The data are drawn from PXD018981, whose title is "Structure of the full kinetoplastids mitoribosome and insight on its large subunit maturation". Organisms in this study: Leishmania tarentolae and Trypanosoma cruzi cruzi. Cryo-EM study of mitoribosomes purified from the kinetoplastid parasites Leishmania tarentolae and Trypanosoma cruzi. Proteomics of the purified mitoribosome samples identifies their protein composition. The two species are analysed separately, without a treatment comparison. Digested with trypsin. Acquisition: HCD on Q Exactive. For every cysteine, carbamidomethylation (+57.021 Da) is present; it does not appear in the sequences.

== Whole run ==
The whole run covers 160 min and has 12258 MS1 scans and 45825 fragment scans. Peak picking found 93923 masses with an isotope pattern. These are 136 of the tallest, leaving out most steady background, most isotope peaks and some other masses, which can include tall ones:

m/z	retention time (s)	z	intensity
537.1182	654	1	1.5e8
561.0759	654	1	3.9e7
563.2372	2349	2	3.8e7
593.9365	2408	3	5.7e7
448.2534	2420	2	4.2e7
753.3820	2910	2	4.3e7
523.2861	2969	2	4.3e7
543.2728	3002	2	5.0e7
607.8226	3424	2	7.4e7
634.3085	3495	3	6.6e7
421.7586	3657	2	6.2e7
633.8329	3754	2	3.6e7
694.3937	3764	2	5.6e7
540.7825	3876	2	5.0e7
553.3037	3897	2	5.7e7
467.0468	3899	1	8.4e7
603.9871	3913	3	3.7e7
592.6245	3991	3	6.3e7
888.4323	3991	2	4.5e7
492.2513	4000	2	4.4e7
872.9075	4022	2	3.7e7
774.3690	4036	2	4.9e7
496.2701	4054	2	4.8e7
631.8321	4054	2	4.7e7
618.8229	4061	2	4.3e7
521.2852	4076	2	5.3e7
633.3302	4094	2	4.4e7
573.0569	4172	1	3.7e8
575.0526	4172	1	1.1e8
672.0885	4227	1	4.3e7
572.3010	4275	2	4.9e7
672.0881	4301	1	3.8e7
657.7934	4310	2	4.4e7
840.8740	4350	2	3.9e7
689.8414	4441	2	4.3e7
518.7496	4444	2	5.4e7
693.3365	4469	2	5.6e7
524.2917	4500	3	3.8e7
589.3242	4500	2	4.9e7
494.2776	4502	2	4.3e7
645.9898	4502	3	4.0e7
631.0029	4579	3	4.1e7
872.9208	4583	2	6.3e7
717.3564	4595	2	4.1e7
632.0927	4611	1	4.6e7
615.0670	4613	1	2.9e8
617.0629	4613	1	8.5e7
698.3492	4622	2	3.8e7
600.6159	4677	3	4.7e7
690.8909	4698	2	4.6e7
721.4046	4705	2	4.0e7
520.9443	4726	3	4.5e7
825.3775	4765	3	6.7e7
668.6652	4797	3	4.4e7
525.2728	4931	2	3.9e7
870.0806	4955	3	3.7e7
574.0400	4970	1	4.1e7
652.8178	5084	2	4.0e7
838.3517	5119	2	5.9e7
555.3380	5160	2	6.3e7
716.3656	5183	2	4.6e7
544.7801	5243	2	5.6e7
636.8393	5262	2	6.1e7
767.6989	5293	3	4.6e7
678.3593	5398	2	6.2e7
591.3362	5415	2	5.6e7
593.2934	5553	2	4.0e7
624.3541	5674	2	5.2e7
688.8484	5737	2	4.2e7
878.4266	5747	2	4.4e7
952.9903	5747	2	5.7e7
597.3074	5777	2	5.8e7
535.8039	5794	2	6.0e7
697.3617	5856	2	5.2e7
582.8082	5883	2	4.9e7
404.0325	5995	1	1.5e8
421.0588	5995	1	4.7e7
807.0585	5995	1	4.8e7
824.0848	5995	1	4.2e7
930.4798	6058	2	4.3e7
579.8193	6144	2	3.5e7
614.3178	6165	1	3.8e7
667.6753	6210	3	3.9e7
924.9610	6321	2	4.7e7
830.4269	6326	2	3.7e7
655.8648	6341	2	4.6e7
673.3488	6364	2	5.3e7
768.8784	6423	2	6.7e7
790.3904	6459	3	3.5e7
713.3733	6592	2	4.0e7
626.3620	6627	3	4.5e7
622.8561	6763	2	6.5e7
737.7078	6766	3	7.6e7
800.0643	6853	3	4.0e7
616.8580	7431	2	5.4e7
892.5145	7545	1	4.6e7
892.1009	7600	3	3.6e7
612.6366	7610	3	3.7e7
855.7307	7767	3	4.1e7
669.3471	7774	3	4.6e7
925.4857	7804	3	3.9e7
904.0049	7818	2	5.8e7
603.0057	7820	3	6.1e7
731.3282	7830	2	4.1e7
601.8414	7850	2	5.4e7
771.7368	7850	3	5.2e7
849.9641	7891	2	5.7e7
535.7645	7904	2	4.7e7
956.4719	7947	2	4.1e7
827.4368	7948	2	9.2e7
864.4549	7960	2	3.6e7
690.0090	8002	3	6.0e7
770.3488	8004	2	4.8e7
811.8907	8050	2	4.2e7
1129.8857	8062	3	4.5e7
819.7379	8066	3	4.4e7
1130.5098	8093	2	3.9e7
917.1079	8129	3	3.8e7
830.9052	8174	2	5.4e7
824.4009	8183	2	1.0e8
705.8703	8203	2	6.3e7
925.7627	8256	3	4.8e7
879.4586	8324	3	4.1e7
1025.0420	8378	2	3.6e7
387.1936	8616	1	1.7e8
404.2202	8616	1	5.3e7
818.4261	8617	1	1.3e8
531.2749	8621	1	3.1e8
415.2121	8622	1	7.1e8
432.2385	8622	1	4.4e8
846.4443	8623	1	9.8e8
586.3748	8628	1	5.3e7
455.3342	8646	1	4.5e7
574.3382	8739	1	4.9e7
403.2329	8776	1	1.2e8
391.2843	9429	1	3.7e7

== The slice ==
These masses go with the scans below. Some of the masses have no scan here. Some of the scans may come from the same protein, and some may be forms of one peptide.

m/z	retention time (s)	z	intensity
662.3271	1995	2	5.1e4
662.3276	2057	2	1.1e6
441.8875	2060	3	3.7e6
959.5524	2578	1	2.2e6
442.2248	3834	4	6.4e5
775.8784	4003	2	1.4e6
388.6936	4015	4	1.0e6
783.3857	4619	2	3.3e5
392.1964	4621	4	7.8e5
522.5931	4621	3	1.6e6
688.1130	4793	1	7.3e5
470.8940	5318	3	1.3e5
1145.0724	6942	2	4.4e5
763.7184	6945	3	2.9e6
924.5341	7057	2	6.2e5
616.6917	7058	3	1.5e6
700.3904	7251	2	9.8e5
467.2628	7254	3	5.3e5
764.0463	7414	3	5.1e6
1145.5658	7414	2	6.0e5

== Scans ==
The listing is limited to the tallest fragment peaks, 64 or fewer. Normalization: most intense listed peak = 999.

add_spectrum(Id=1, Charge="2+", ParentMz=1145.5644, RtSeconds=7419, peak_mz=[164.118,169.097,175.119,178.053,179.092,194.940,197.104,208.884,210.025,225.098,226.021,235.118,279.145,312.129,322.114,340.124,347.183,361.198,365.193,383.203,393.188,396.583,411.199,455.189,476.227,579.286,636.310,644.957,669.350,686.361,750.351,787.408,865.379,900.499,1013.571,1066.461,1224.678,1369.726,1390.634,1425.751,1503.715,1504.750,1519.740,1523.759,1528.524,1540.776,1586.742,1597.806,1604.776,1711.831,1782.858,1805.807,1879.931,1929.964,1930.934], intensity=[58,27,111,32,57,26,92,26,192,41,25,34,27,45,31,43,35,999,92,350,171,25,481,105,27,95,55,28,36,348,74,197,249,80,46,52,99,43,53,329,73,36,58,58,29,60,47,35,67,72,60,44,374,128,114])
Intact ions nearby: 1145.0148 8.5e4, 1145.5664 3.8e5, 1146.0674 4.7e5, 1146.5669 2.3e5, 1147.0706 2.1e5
Peptide candidates: {"VSSHPAGGGN[+0.9840]GGSPNLLTPLDWR": "confident"}
Source protein: Ribosomal protein L2, putative (LtaPh_0802700, A0A640KEJ0)
Fragment annotation: b2-18 169.097 | y1 175.119 | internal SH-28 197.104 | internal SH 225.098 | internal HP 235.118 | internal SSH 312.129 | y2 361.198 | a4 383.203 | b4-18 393.188 | b4 411.199 | internal PAGGGN[+0.9840] 455.189 | y3 476.227 | b6 579.286 | b7 636.310 | y5 686.361 | b9 750.351 | y6 787.408 | b10 865.379 | y7 900.499 | y8 1013.571 | b13 1066.461 | y10 1224.678 | b16 1390.634 | y13 1425.751 | b17 1503.715 | y14-17 1523.759 | y14 1540.776 | b18-18 1586.742 | y15 1597.806 | b18 1604.776 | y17 1711.831 | y18 1782.858 | y19 1879.931

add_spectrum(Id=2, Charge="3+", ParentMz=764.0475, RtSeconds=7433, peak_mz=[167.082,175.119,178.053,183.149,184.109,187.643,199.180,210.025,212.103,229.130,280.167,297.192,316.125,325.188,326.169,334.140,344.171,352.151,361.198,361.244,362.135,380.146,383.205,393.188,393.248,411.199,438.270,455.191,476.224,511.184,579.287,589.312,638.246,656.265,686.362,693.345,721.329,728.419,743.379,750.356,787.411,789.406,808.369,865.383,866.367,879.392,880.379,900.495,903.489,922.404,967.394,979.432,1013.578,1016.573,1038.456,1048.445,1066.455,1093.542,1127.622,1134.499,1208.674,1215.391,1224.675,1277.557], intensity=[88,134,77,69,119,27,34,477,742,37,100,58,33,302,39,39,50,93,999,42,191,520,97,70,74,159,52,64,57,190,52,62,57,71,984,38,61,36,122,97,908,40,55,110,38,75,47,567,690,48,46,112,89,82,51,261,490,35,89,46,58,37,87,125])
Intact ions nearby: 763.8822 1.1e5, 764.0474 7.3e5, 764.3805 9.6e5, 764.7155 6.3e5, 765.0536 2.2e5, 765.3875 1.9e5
The same neutral mass as scan 1, in a different charge state and at about the same time. Shared peaks include scan 1's y1, y2, y3, y5, y6, y7, y8 and y10.
Peptide candidates: {"VSSHPAGGGN[+0.9840]GGSPNLLTPLDWR": "confident"}
Source protein: Ribosomal protein L2, putative (LtaPh_0802700, A0A640KEJ0)
Fragment annotation: y1 175.119 | internal PN-28 184.109 | internal PN 212.103 | internal PNL 325.188 | internal PLD 326.169 | y2-17 344.171 | y2 361.198 | a4 383.205 | b4-18 393.188 | b4 411.199 | internal PNLL 438.270 | internal PAGGGN[+0.9840] 455.191 | y3 476.224 | b6 579.287 | y4 589.312 | y5 686.362 | b9 750.356 | y6 787.411 | b10 865.383 | y7 900.495 | b11 922.404 | b12 979.432 | y8 1013.578 | a13 1038.456 | b13-18 1048.445 | b13 1066.455 | y9 1127.622 | y10 1224.675 | b15 1277.557

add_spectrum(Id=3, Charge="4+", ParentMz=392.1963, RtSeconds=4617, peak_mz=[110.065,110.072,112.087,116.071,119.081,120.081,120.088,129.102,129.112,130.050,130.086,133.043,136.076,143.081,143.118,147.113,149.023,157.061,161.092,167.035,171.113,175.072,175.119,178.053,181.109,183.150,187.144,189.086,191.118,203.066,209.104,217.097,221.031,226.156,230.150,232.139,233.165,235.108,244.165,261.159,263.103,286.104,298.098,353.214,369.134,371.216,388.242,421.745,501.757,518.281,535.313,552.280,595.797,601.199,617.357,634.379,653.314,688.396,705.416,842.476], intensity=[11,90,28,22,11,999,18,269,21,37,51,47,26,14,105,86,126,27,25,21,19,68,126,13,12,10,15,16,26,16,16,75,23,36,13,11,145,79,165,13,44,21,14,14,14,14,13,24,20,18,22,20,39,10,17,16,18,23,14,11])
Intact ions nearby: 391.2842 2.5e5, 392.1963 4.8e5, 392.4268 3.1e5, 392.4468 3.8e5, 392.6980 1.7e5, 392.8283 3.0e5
Peptide candidates: {"LFDSTCHAVFGRR": "confident"}
Source protein: Ribosomal protein L2, putative (LtaPh_0802700, A0A640KEJ0)
Fragment annotation: immonium H 110.072 | immonium R-17 112.087 | immonium F 120.081 | immonium R 129.112 | y3^3 130.086 | immonium C(cam) 133.043 | internal AV-28 143.118 | internal ST-28 161.092 | internal AV 171.113 | internal DS-28 175.072 | y1 175.119 | internal HA-28 181.109 | internal ST 189.086 | internal DS 203.066 | internal HA 209.104 | a2 233.165 | internal FD-28 235.108 | b2 261.159 | internal FD 263.103 | internal CH 298.098 | y6^2 353.214 | internal CHA 369.134 | y3-17 371.216 | y3 388.242 | y7^2 421.745 | y8^2 501.757 | y4-17 518.281 | y4 535.313 | y9^2 552.280 | y10^2 595.797 | y5-17 617.357 | y5 634.379 | y11^2 653.314 | y6-17 688.396 | y6 705.416 | y7 842.476

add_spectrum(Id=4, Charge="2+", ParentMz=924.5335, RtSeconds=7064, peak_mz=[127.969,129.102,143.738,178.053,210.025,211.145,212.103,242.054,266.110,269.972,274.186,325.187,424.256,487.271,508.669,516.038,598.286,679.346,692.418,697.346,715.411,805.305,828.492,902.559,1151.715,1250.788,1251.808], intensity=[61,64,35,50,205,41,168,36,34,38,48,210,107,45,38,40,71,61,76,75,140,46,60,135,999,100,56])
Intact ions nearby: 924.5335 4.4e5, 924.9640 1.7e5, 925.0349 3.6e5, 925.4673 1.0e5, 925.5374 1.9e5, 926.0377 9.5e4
Peptide candidates: {"GSEPNLVPLLLPSKEVR": "probable"}
Source protein: Ribosomal protein L2, putative (LtaPh_0802700, A0A640KEJ0)
Fragment annotation: internal PL 211.145 | internal PN 212.103 | y2 274.186 | internal PNL 325.187 | internal PNLV 424.256 | b6 598.286 | b7-18 679.346 | b7 697.346 | y6 715.411 | y7 828.492 | y10 1151.715 | y11 1250.788

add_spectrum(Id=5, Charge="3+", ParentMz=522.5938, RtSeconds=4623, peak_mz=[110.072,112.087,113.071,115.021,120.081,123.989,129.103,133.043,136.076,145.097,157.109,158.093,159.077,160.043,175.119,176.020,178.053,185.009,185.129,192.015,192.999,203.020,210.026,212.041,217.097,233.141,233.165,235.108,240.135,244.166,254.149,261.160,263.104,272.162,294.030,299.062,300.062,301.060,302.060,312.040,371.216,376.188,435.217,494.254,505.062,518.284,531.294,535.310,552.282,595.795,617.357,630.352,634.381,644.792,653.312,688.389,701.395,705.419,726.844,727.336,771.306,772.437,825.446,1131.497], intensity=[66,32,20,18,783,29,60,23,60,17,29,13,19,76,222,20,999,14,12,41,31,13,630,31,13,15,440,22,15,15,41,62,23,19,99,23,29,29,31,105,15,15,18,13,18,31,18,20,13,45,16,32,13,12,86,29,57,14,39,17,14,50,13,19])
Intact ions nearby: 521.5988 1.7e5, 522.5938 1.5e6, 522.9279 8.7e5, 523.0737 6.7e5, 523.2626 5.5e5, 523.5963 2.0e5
The same neutral mass as scan 3, at another charge and at about the same time. Shared peaks include that scan's b2, y1, y4, y5, y6, y9^2, y10^2 and y11^2.
Peptide candidates: {"LFDSTCHAVFGRR": "confident"}
Source protein: Ribosomal protein L2, putative (LtaPh_0802700, A0A640KEJ0)
Fragment annotation: immonium H 110.072 | immonium R-17 112.087 | immonium F 120.081 | immonium C(cam) 133.043 | y1-18 157.109 | y1-17 158.093 | y1 175.119 | a2 233.165 | internal FD-28 235.108 | b2 261.160 | internal FD 263.104 | y3-17 371.216 | b3 376.188 | y4-17 518.284 | y4 535.310 | y9^2 552.282 | y10^2 595.795 | y5-17 617.357 | y5 634.381 | y11-17^2 644.792 | y11^2 653.312 | y6-17 688.389 | y6 705.419 | y12^2 726.844 | y7-17 825.446

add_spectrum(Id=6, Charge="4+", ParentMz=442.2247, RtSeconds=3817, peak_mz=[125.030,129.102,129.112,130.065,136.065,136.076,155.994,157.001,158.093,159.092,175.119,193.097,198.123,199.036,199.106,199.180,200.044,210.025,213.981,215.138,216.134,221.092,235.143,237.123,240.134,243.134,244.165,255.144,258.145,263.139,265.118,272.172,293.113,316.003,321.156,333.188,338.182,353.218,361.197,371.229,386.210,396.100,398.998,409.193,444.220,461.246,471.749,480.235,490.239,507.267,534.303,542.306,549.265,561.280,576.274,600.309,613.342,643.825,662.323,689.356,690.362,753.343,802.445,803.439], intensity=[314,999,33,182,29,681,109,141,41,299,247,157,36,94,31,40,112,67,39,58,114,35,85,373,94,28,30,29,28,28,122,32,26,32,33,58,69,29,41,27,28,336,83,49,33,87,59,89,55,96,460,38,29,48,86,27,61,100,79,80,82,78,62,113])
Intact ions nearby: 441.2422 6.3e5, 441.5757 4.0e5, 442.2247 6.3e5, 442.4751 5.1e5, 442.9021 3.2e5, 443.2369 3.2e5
Peptide candidates: {"SKTYSWAHRDPVYR": "confident"}
Source protein: Ribosomal protein L2, putative (LtaPh_0802700, A0A640KEJ0)
Fragment annotation: immonium R 129.112 | immonium Y 136.076 | y1-17 158.093 | b3^2 159.092 | y1 175.119 | b2-18 198.123 | b2-17 199.106 | b2 216.134 | b8^3 321.156 | y2 338.182 | internal HRD 409.193 | y7^2 471.749 | internal AHRD 480.235 | y8^2 507.267 | y4 534.303 | b5-18 549.265 | y9^2 600.309 | y10^2 643.825
Probable co-eluting peptide: VYEKLLDQSAR/3 at m/z 441.24, with b2 263.139 | y3 333.188 | y4 461.246 | y5 576.274 | y6 689.356 | y7 802.445

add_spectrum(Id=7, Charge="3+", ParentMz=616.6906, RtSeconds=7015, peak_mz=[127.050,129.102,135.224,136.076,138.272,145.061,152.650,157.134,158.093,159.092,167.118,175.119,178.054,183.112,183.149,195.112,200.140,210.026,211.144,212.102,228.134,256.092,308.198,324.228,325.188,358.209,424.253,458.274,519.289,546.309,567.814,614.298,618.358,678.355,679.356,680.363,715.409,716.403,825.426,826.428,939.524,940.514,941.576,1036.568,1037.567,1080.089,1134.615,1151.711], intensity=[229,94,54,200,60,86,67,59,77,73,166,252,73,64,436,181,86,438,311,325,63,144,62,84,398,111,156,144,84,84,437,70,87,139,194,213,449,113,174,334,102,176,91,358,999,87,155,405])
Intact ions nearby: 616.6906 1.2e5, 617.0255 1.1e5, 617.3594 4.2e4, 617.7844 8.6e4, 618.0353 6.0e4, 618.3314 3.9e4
Peptide candidates: {"GSEPNLVPLLLPSKEVR": "probable"}
Source protein: Ribosomal protein L2, putative (LtaPh_0802700, A0A640KEJ0)
Fragment annotation: b2-18 127.050 | b2 145.061 | y1-17 158.093 | y1 175.119 | b3-18 256.092 | internal PLL 324.228 | internal PNL 325.188 | y6^2 358.209 | internal PNLV 424.253 | y5 618.358 | y6 715.409 | y8 941.576 | y10 1151.711

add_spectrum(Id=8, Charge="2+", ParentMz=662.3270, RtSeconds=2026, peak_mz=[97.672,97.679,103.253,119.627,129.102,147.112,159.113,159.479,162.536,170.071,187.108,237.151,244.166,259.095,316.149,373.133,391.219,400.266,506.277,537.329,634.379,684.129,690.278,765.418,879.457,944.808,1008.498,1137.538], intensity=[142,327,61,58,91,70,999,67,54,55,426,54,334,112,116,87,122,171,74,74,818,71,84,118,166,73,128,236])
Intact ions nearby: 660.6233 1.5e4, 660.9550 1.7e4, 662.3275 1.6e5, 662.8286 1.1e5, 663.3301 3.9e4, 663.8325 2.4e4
Peptide candidates: {"SVEENMPHRPK": "confident"}
Source protein: Ribosomal protein L2, putative (LtaPh_0802700, A0A640KEJ0)
Fragment annotation: y1-18 129.102 | y1 147.112 | a2 159.113 | b2 187.108 | y2 244.166 | internal EE 259.095 | b3 316.149 | internal EEN 373.133 | internal PHR 391.219 | y3 400.266 | y4 537.329 | y5 634.379 | b6 690.278 | y6 765.418 | y7 879.457 | y8 1008.498 | y9 1137.538

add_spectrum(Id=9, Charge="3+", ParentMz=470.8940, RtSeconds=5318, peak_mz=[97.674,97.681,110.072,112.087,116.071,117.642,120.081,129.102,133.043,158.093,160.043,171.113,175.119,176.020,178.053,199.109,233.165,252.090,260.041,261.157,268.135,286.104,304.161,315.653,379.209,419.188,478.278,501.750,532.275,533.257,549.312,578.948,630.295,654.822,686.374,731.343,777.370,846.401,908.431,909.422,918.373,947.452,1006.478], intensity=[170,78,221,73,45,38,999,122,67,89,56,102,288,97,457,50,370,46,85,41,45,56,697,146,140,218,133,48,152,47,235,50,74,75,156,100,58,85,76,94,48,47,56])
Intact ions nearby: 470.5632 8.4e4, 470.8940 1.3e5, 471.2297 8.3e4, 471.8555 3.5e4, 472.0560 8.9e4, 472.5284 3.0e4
Peptide candidates: {"LFDSTCHAVFGR at M+1": "confident"}
Source protein: Ribosomal protein L2, putative (LtaPh_0802700, A0A640KEJ0)
Fragment annotation: immonium H 110.072 | immonium R-17 112.087 | immonium F 120.081 | immonium C(cam) 133.043 | y1-17 158.093 | internal AV 171.113 | y1 175.119 | a2 233.165 | b2 261.157 | y3 379.209 | y4 478.278 | y5 549.312 | y6 686.374 | y7 846.401 | y8 947.452

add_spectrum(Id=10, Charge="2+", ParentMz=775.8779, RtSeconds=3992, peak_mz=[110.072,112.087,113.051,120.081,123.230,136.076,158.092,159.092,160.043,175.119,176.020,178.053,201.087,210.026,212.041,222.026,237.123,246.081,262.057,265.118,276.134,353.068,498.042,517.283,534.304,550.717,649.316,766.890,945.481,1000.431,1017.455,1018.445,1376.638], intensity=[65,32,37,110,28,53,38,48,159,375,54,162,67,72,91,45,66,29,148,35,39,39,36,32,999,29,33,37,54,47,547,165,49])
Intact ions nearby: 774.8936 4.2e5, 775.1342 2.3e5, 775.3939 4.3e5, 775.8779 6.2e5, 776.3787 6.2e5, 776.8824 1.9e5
Peptide candidates: {"TYSWAHRDPVYR": "probable"}
Source protein: Ribosomal protein L2, putative (LtaPh_0802700, A0A640KEJ0)
Fragment annotation: immonium H 110.072 | immonium R-17 112.087 | immonium Y 136.076 | y1-17 158.092 | immonium W 159.092 | y1 175.119 | a2 237.123 | b2 265.118 | y4 534.304 | b8-17 1000.431 | b8 1017.455 | b11 1376.638

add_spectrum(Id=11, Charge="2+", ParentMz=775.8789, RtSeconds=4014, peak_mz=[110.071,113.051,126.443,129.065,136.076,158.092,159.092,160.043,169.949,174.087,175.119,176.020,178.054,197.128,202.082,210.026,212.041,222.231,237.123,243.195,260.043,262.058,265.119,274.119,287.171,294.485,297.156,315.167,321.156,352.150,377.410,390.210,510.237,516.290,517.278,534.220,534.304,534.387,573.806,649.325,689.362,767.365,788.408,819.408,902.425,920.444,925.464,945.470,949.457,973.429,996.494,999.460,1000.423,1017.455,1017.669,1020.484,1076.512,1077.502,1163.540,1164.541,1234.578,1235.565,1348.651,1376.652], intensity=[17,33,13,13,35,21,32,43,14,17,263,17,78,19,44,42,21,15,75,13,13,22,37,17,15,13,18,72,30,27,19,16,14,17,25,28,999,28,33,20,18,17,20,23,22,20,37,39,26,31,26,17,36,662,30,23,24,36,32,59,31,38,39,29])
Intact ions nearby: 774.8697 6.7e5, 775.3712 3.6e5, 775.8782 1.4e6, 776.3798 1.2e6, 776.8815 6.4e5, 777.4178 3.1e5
The same precursor as scan 10 and at about the same time. The peaks in common include that scan's b2, b8, b11, y1 and y4.
Peptide candidates: {"TYSWAHRDPVYR": "probable"}
Source protein: Ribosomal protein L2, putative (LtaPh_0802700, A0A640KEJ0)
Fragment annotation: immonium H 110.071 | immonium Y 136.076 | y1-17 158.092 | immonium W 159.092 | y1 175.119 | internal PV 197.128 | a2 237.123 | b2 265.119 | internal SW 274.119 | y2-17 321.156 | b3 352.150 | y4-18 516.290 | y4-17 517.278 | y4 534.304 | y5 649.325 | p-17^2 767.365 | y6-17 788.408 | b7 902.425 | y7-17 925.464 | y8-17 996.494 | b8-17 1000.423 | b8 1017.455 | a11 1348.651 | b11 1376.652

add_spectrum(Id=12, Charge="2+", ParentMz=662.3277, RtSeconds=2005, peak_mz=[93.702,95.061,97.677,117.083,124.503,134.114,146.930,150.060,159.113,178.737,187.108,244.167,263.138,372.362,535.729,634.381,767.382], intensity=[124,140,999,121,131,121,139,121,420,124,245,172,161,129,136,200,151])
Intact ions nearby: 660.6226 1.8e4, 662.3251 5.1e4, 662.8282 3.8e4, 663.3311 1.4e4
The same precursor as scan 8 and at about the same time. Recurring here: scan 8's b2, y2 and y5.
Peptide candidates: {"SVEENMPHRPK": "probable"}
Source protein: Ribosomal protein L2, putative (LtaPh_0802700, A0A640KEJ0)
Fragment annotation: a2 159.113 | b2 187.108 | y2 244.167 | y5 634.381

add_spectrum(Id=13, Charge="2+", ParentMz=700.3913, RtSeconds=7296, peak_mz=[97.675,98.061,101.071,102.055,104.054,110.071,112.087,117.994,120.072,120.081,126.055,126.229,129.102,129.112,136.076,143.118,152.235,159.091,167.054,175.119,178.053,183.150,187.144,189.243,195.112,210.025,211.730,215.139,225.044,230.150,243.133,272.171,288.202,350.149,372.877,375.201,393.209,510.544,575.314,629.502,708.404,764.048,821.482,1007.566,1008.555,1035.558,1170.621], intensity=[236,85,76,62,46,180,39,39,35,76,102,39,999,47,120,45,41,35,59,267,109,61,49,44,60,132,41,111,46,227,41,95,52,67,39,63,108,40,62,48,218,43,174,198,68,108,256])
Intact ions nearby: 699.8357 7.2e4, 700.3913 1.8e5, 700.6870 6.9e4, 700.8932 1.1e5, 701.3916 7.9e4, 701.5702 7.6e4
Peptide candidates: {"TKYWLSGYILR": "confident"}
Source protein: Ribosomal protein L2, putative (LtaPh_0802700, A0A640KEJ0)
Fragment annotation: immonium R-17 112.087 | immonium R 129.112 | immonium Y 136.076 | immonium W 159.091 | y1 175.119 | b2 230.150 | y2 288.202 | b3-18 375.201 | b3 393.209 | y6 708.404 | y7 821.482 | y8 1007.566 | y9 1170.621

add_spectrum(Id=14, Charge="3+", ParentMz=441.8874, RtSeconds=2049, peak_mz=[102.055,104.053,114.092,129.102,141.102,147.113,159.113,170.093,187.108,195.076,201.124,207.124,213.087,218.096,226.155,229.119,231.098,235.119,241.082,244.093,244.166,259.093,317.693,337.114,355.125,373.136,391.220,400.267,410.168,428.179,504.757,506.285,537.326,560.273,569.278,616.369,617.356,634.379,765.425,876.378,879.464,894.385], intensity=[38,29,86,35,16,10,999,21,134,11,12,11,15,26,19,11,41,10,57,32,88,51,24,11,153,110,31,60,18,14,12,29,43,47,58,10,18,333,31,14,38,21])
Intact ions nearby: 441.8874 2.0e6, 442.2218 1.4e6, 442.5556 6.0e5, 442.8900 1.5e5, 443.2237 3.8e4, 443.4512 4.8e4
Same neutral mass as scan 12, in a different charge state. The peaks in common include that scan's b2, y2 and y5.
Peptide candidates: {"SVEENMPHRPK": "confident"}
Source protein: Ribosomal protein L2, putative (LtaPh_0802700, A0A640KEJ0)
Fragment annotation: immonium E 102.055 | immonium M 104.053 | y1-18 129.102 | y1 147.113 | a2 159.113 | b2 187.108 | internal VE-28 201.124 | internal PH-28 207.124 | y2-18 226.155 | internal VE 229.119 | internal EE-28 231.098 | internal PH 235.119 | internal EE-18 241.082 | internal EN 244.093 | y2 244.166 | internal EE 259.093 | y5^2 317.693 | internal EEN-18 355.125 | internal EEN 373.136 | internal PHR 391.220 | y3 400.267 | y8^2 504.757 | y4 537.326 | y9-18^2 560.273 | y9^2 569.278 | y5-17 617.356 | y5 634.379 | y6 765.425 | y7 879.464

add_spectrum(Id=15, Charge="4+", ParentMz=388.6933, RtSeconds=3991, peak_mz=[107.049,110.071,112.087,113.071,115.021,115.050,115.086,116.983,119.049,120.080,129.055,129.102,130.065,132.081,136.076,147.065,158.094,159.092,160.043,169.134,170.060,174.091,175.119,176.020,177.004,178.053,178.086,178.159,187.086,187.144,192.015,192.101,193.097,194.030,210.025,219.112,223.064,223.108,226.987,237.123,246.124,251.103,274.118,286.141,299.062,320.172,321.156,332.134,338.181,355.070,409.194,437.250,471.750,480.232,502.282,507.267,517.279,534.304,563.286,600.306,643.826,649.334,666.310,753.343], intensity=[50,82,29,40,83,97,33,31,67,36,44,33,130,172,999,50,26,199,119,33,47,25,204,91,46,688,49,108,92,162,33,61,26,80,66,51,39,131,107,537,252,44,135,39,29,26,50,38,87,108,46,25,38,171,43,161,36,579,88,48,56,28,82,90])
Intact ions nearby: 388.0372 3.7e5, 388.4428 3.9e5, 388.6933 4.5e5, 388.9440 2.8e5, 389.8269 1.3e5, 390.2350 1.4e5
Peptide candidates: {"TYSWAHRDPVYR at M+1": "confident"}
Source protein: Ribosomal protein L2, putative (LtaPh_0802700, A0A640KEJ0)
Fragment annotation: immonium H 110.071 | immonium R-17 112.087 | immonium Y 136.076 | y1-17 158.094 | immonium W 159.092 | y1 175.119 | internal YS-28 223.108 | a2 237.123 | internal SW-28 246.124 | internal YS 251.103 | internal SW 274.118 | y2-18 320.172 | y2-17 321.156 | y2 338.181 | internal HRD 409.194 | y3 437.250 | y7^2 471.750 | internal AHRD 480.232 | y8^2 507.267 | y4-17 517.279 | y4 534.304 | y9^2 600.306 | y10^2 643.826 | y5 649.334

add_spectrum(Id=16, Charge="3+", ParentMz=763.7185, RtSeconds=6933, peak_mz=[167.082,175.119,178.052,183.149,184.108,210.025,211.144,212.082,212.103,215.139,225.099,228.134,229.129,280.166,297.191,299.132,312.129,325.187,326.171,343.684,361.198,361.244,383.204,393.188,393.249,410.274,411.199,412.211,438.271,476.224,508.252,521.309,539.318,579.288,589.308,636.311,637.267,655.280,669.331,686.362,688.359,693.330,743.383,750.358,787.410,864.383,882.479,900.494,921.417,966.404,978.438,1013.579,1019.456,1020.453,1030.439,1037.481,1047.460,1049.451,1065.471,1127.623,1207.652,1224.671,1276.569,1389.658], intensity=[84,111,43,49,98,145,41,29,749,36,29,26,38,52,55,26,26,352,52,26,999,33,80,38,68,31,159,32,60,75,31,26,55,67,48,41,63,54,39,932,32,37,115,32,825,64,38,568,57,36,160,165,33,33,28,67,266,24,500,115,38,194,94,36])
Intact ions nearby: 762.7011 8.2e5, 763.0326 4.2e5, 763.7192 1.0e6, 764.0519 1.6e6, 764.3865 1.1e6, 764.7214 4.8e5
Compared with scan 1, this peptide measures about 0.98 Da lighter. The peaks in common include scan 1's y1, y2, y3, y5, y6, y7, y8 and y10. Shifted by that mass: that scan's b13 to 1065.471, b16 to 1389.658.
Peptide candidates: {"VSSHPAGGGNGGSPNLLTPLDWR": "confident"}
Source protein: Ribosomal protein L2, putative (LtaPh_0802700, A0A640KEJ0)
Fragment annotation: y1 175.119 | internal PL-28 183.149 | internal PN-28 184.108 | internal PL 211.144 | internal PN 212.103 | internal LT 215.139 | internal SH 225.099 | internal NL 228.134 | internal SPN 299.132 | internal SSH 312.129 | internal PNL 325.187 | internal PLD 326.171 | y5^2 343.684 | y2 361.198 | a4 383.204 | b4-18 393.188 | b4 411.199 | internal PNLL 438.271 | y3 476.224 | b5 508.252 | internal PNLLT 539.318 | b6 579.288 | y4 589.308 | b7 636.311 | y5-17 669.331 | y5 686.362 | b8 693.330 | b9 750.358 | y6 787.410 | y7-18 882.479 | y7 900.494 | b11 921.417 | b12 978.438 | y8 1013.579 | a13 1037.481 | b13-18 1047.460 | b13 1065.471 | y9 1127.623 | y10-17 1207.652 | y10 1224.671 | b15 1276.569 | b16 1389.658

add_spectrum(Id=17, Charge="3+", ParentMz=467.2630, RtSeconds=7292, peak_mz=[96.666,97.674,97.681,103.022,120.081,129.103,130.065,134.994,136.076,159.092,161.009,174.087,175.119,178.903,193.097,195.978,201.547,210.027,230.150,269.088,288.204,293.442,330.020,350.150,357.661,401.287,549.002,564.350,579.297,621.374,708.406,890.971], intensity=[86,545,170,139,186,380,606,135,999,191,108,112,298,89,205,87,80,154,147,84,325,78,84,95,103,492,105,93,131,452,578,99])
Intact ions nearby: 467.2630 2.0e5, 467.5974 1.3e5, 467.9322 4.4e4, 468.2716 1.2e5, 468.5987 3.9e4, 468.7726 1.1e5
Same neutral mass as scan 13, in a different charge state and at about the same time. Shared peaks include scan 13's b2, y1, y2 and y6.
Peptide candidates: {"TKYWLSGYILR": "confident"}
Source protein: Ribosomal protein L2, putative (LtaPh_0802700, A0A640KEJ0)
Fragment annotation: immonium Y 136.076 | immonium W 159.092 | y1 175.119 | b2 230.150 | y2 288.204 | internal YW 350.150 | y3 401.287 | y4 564.350 | b4 579.297 | y5 621.374 | y6 708.406

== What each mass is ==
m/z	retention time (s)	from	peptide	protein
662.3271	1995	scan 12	SVEENMPHRPK	Ribosomal protein L2, putative (A0A640KEJ0)
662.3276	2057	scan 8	SVEENMPHRPK	Ribosomal protein L2, putative (A0A640KEJ0)
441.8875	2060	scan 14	SVEENMPHRPK	Ribosomal protein L2, putative (A0A640KEJ0)
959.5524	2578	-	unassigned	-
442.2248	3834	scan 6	SKTYSWAHRDPVYR	Ribosomal protein L2, putative (A0A640KEJ0)
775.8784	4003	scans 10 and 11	TYSWAHRDPVYR	Ribosomal protein L2, putative (A0A640KEJ0)
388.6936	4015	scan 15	TYSWAHRDPVYR at M+1	Ribosomal protein L2, putative (A0A640KEJ0)
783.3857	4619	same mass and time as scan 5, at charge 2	LFDSTCHAVFGRR	Ribosomal protein L2, putative (A0A640KEJ0)
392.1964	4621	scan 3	LFDSTCHAVFGRR	Ribosomal protein L2, putative (A0A640KEJ0)
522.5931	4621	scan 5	LFDSTCHAVFGRR	Ribosomal protein L2, putative (A0A640KEJ0)
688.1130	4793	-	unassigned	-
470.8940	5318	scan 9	LFDSTCHAVFGR at M+1	Ribosomal protein L2, putative (A0A640KEJ0)
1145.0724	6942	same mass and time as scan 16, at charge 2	VSSHPAGGGNGGSPNLLTPLDWR	Ribosomal protein L2, putative (A0A640KEJ0)
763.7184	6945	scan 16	VSSHPAGGGNGGSPNLLTPLDWR	Ribosomal protein L2, putative (A0A640KEJ0)
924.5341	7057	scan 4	GSEPNLVPLLLPSKEVR	Ribosomal protein L2, putative (A0A640KEJ0)
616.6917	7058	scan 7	GSEPNLVPLLLPSKEVR	Ribosomal protein L2, putative (A0A640KEJ0)
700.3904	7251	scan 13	TKYWLSGYILR	Ribosomal protein L2, putative (A0A640KEJ0)
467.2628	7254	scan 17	TKYWLSGYILR	Ribosomal protein L2, putative (A0A640KEJ0)
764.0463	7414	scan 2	VSSHPAGGGN[+0.9840]GGSPNLLTPLDWR	Ribosomal protein L2, putative (A0A640KEJ0)
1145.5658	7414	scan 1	VSSHPAGGGN[+0.9840]GGSPNLLTPLDWR	Ribosomal protein L2, putative (A0A640KEJ0)

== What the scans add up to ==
- Scans 1, 2, 3, 4, 5, 6, 7, 8, 9, 10, 11, 12, 13, 14, 15, 16 and 17: 8 peptides of Ribosomal protein L2, putative (LtaPh_0802700, A0A640KEJ0). These scans cover residues 296-325, 340-350, 358-380, 389-399 and 414-427 of its 427 residues.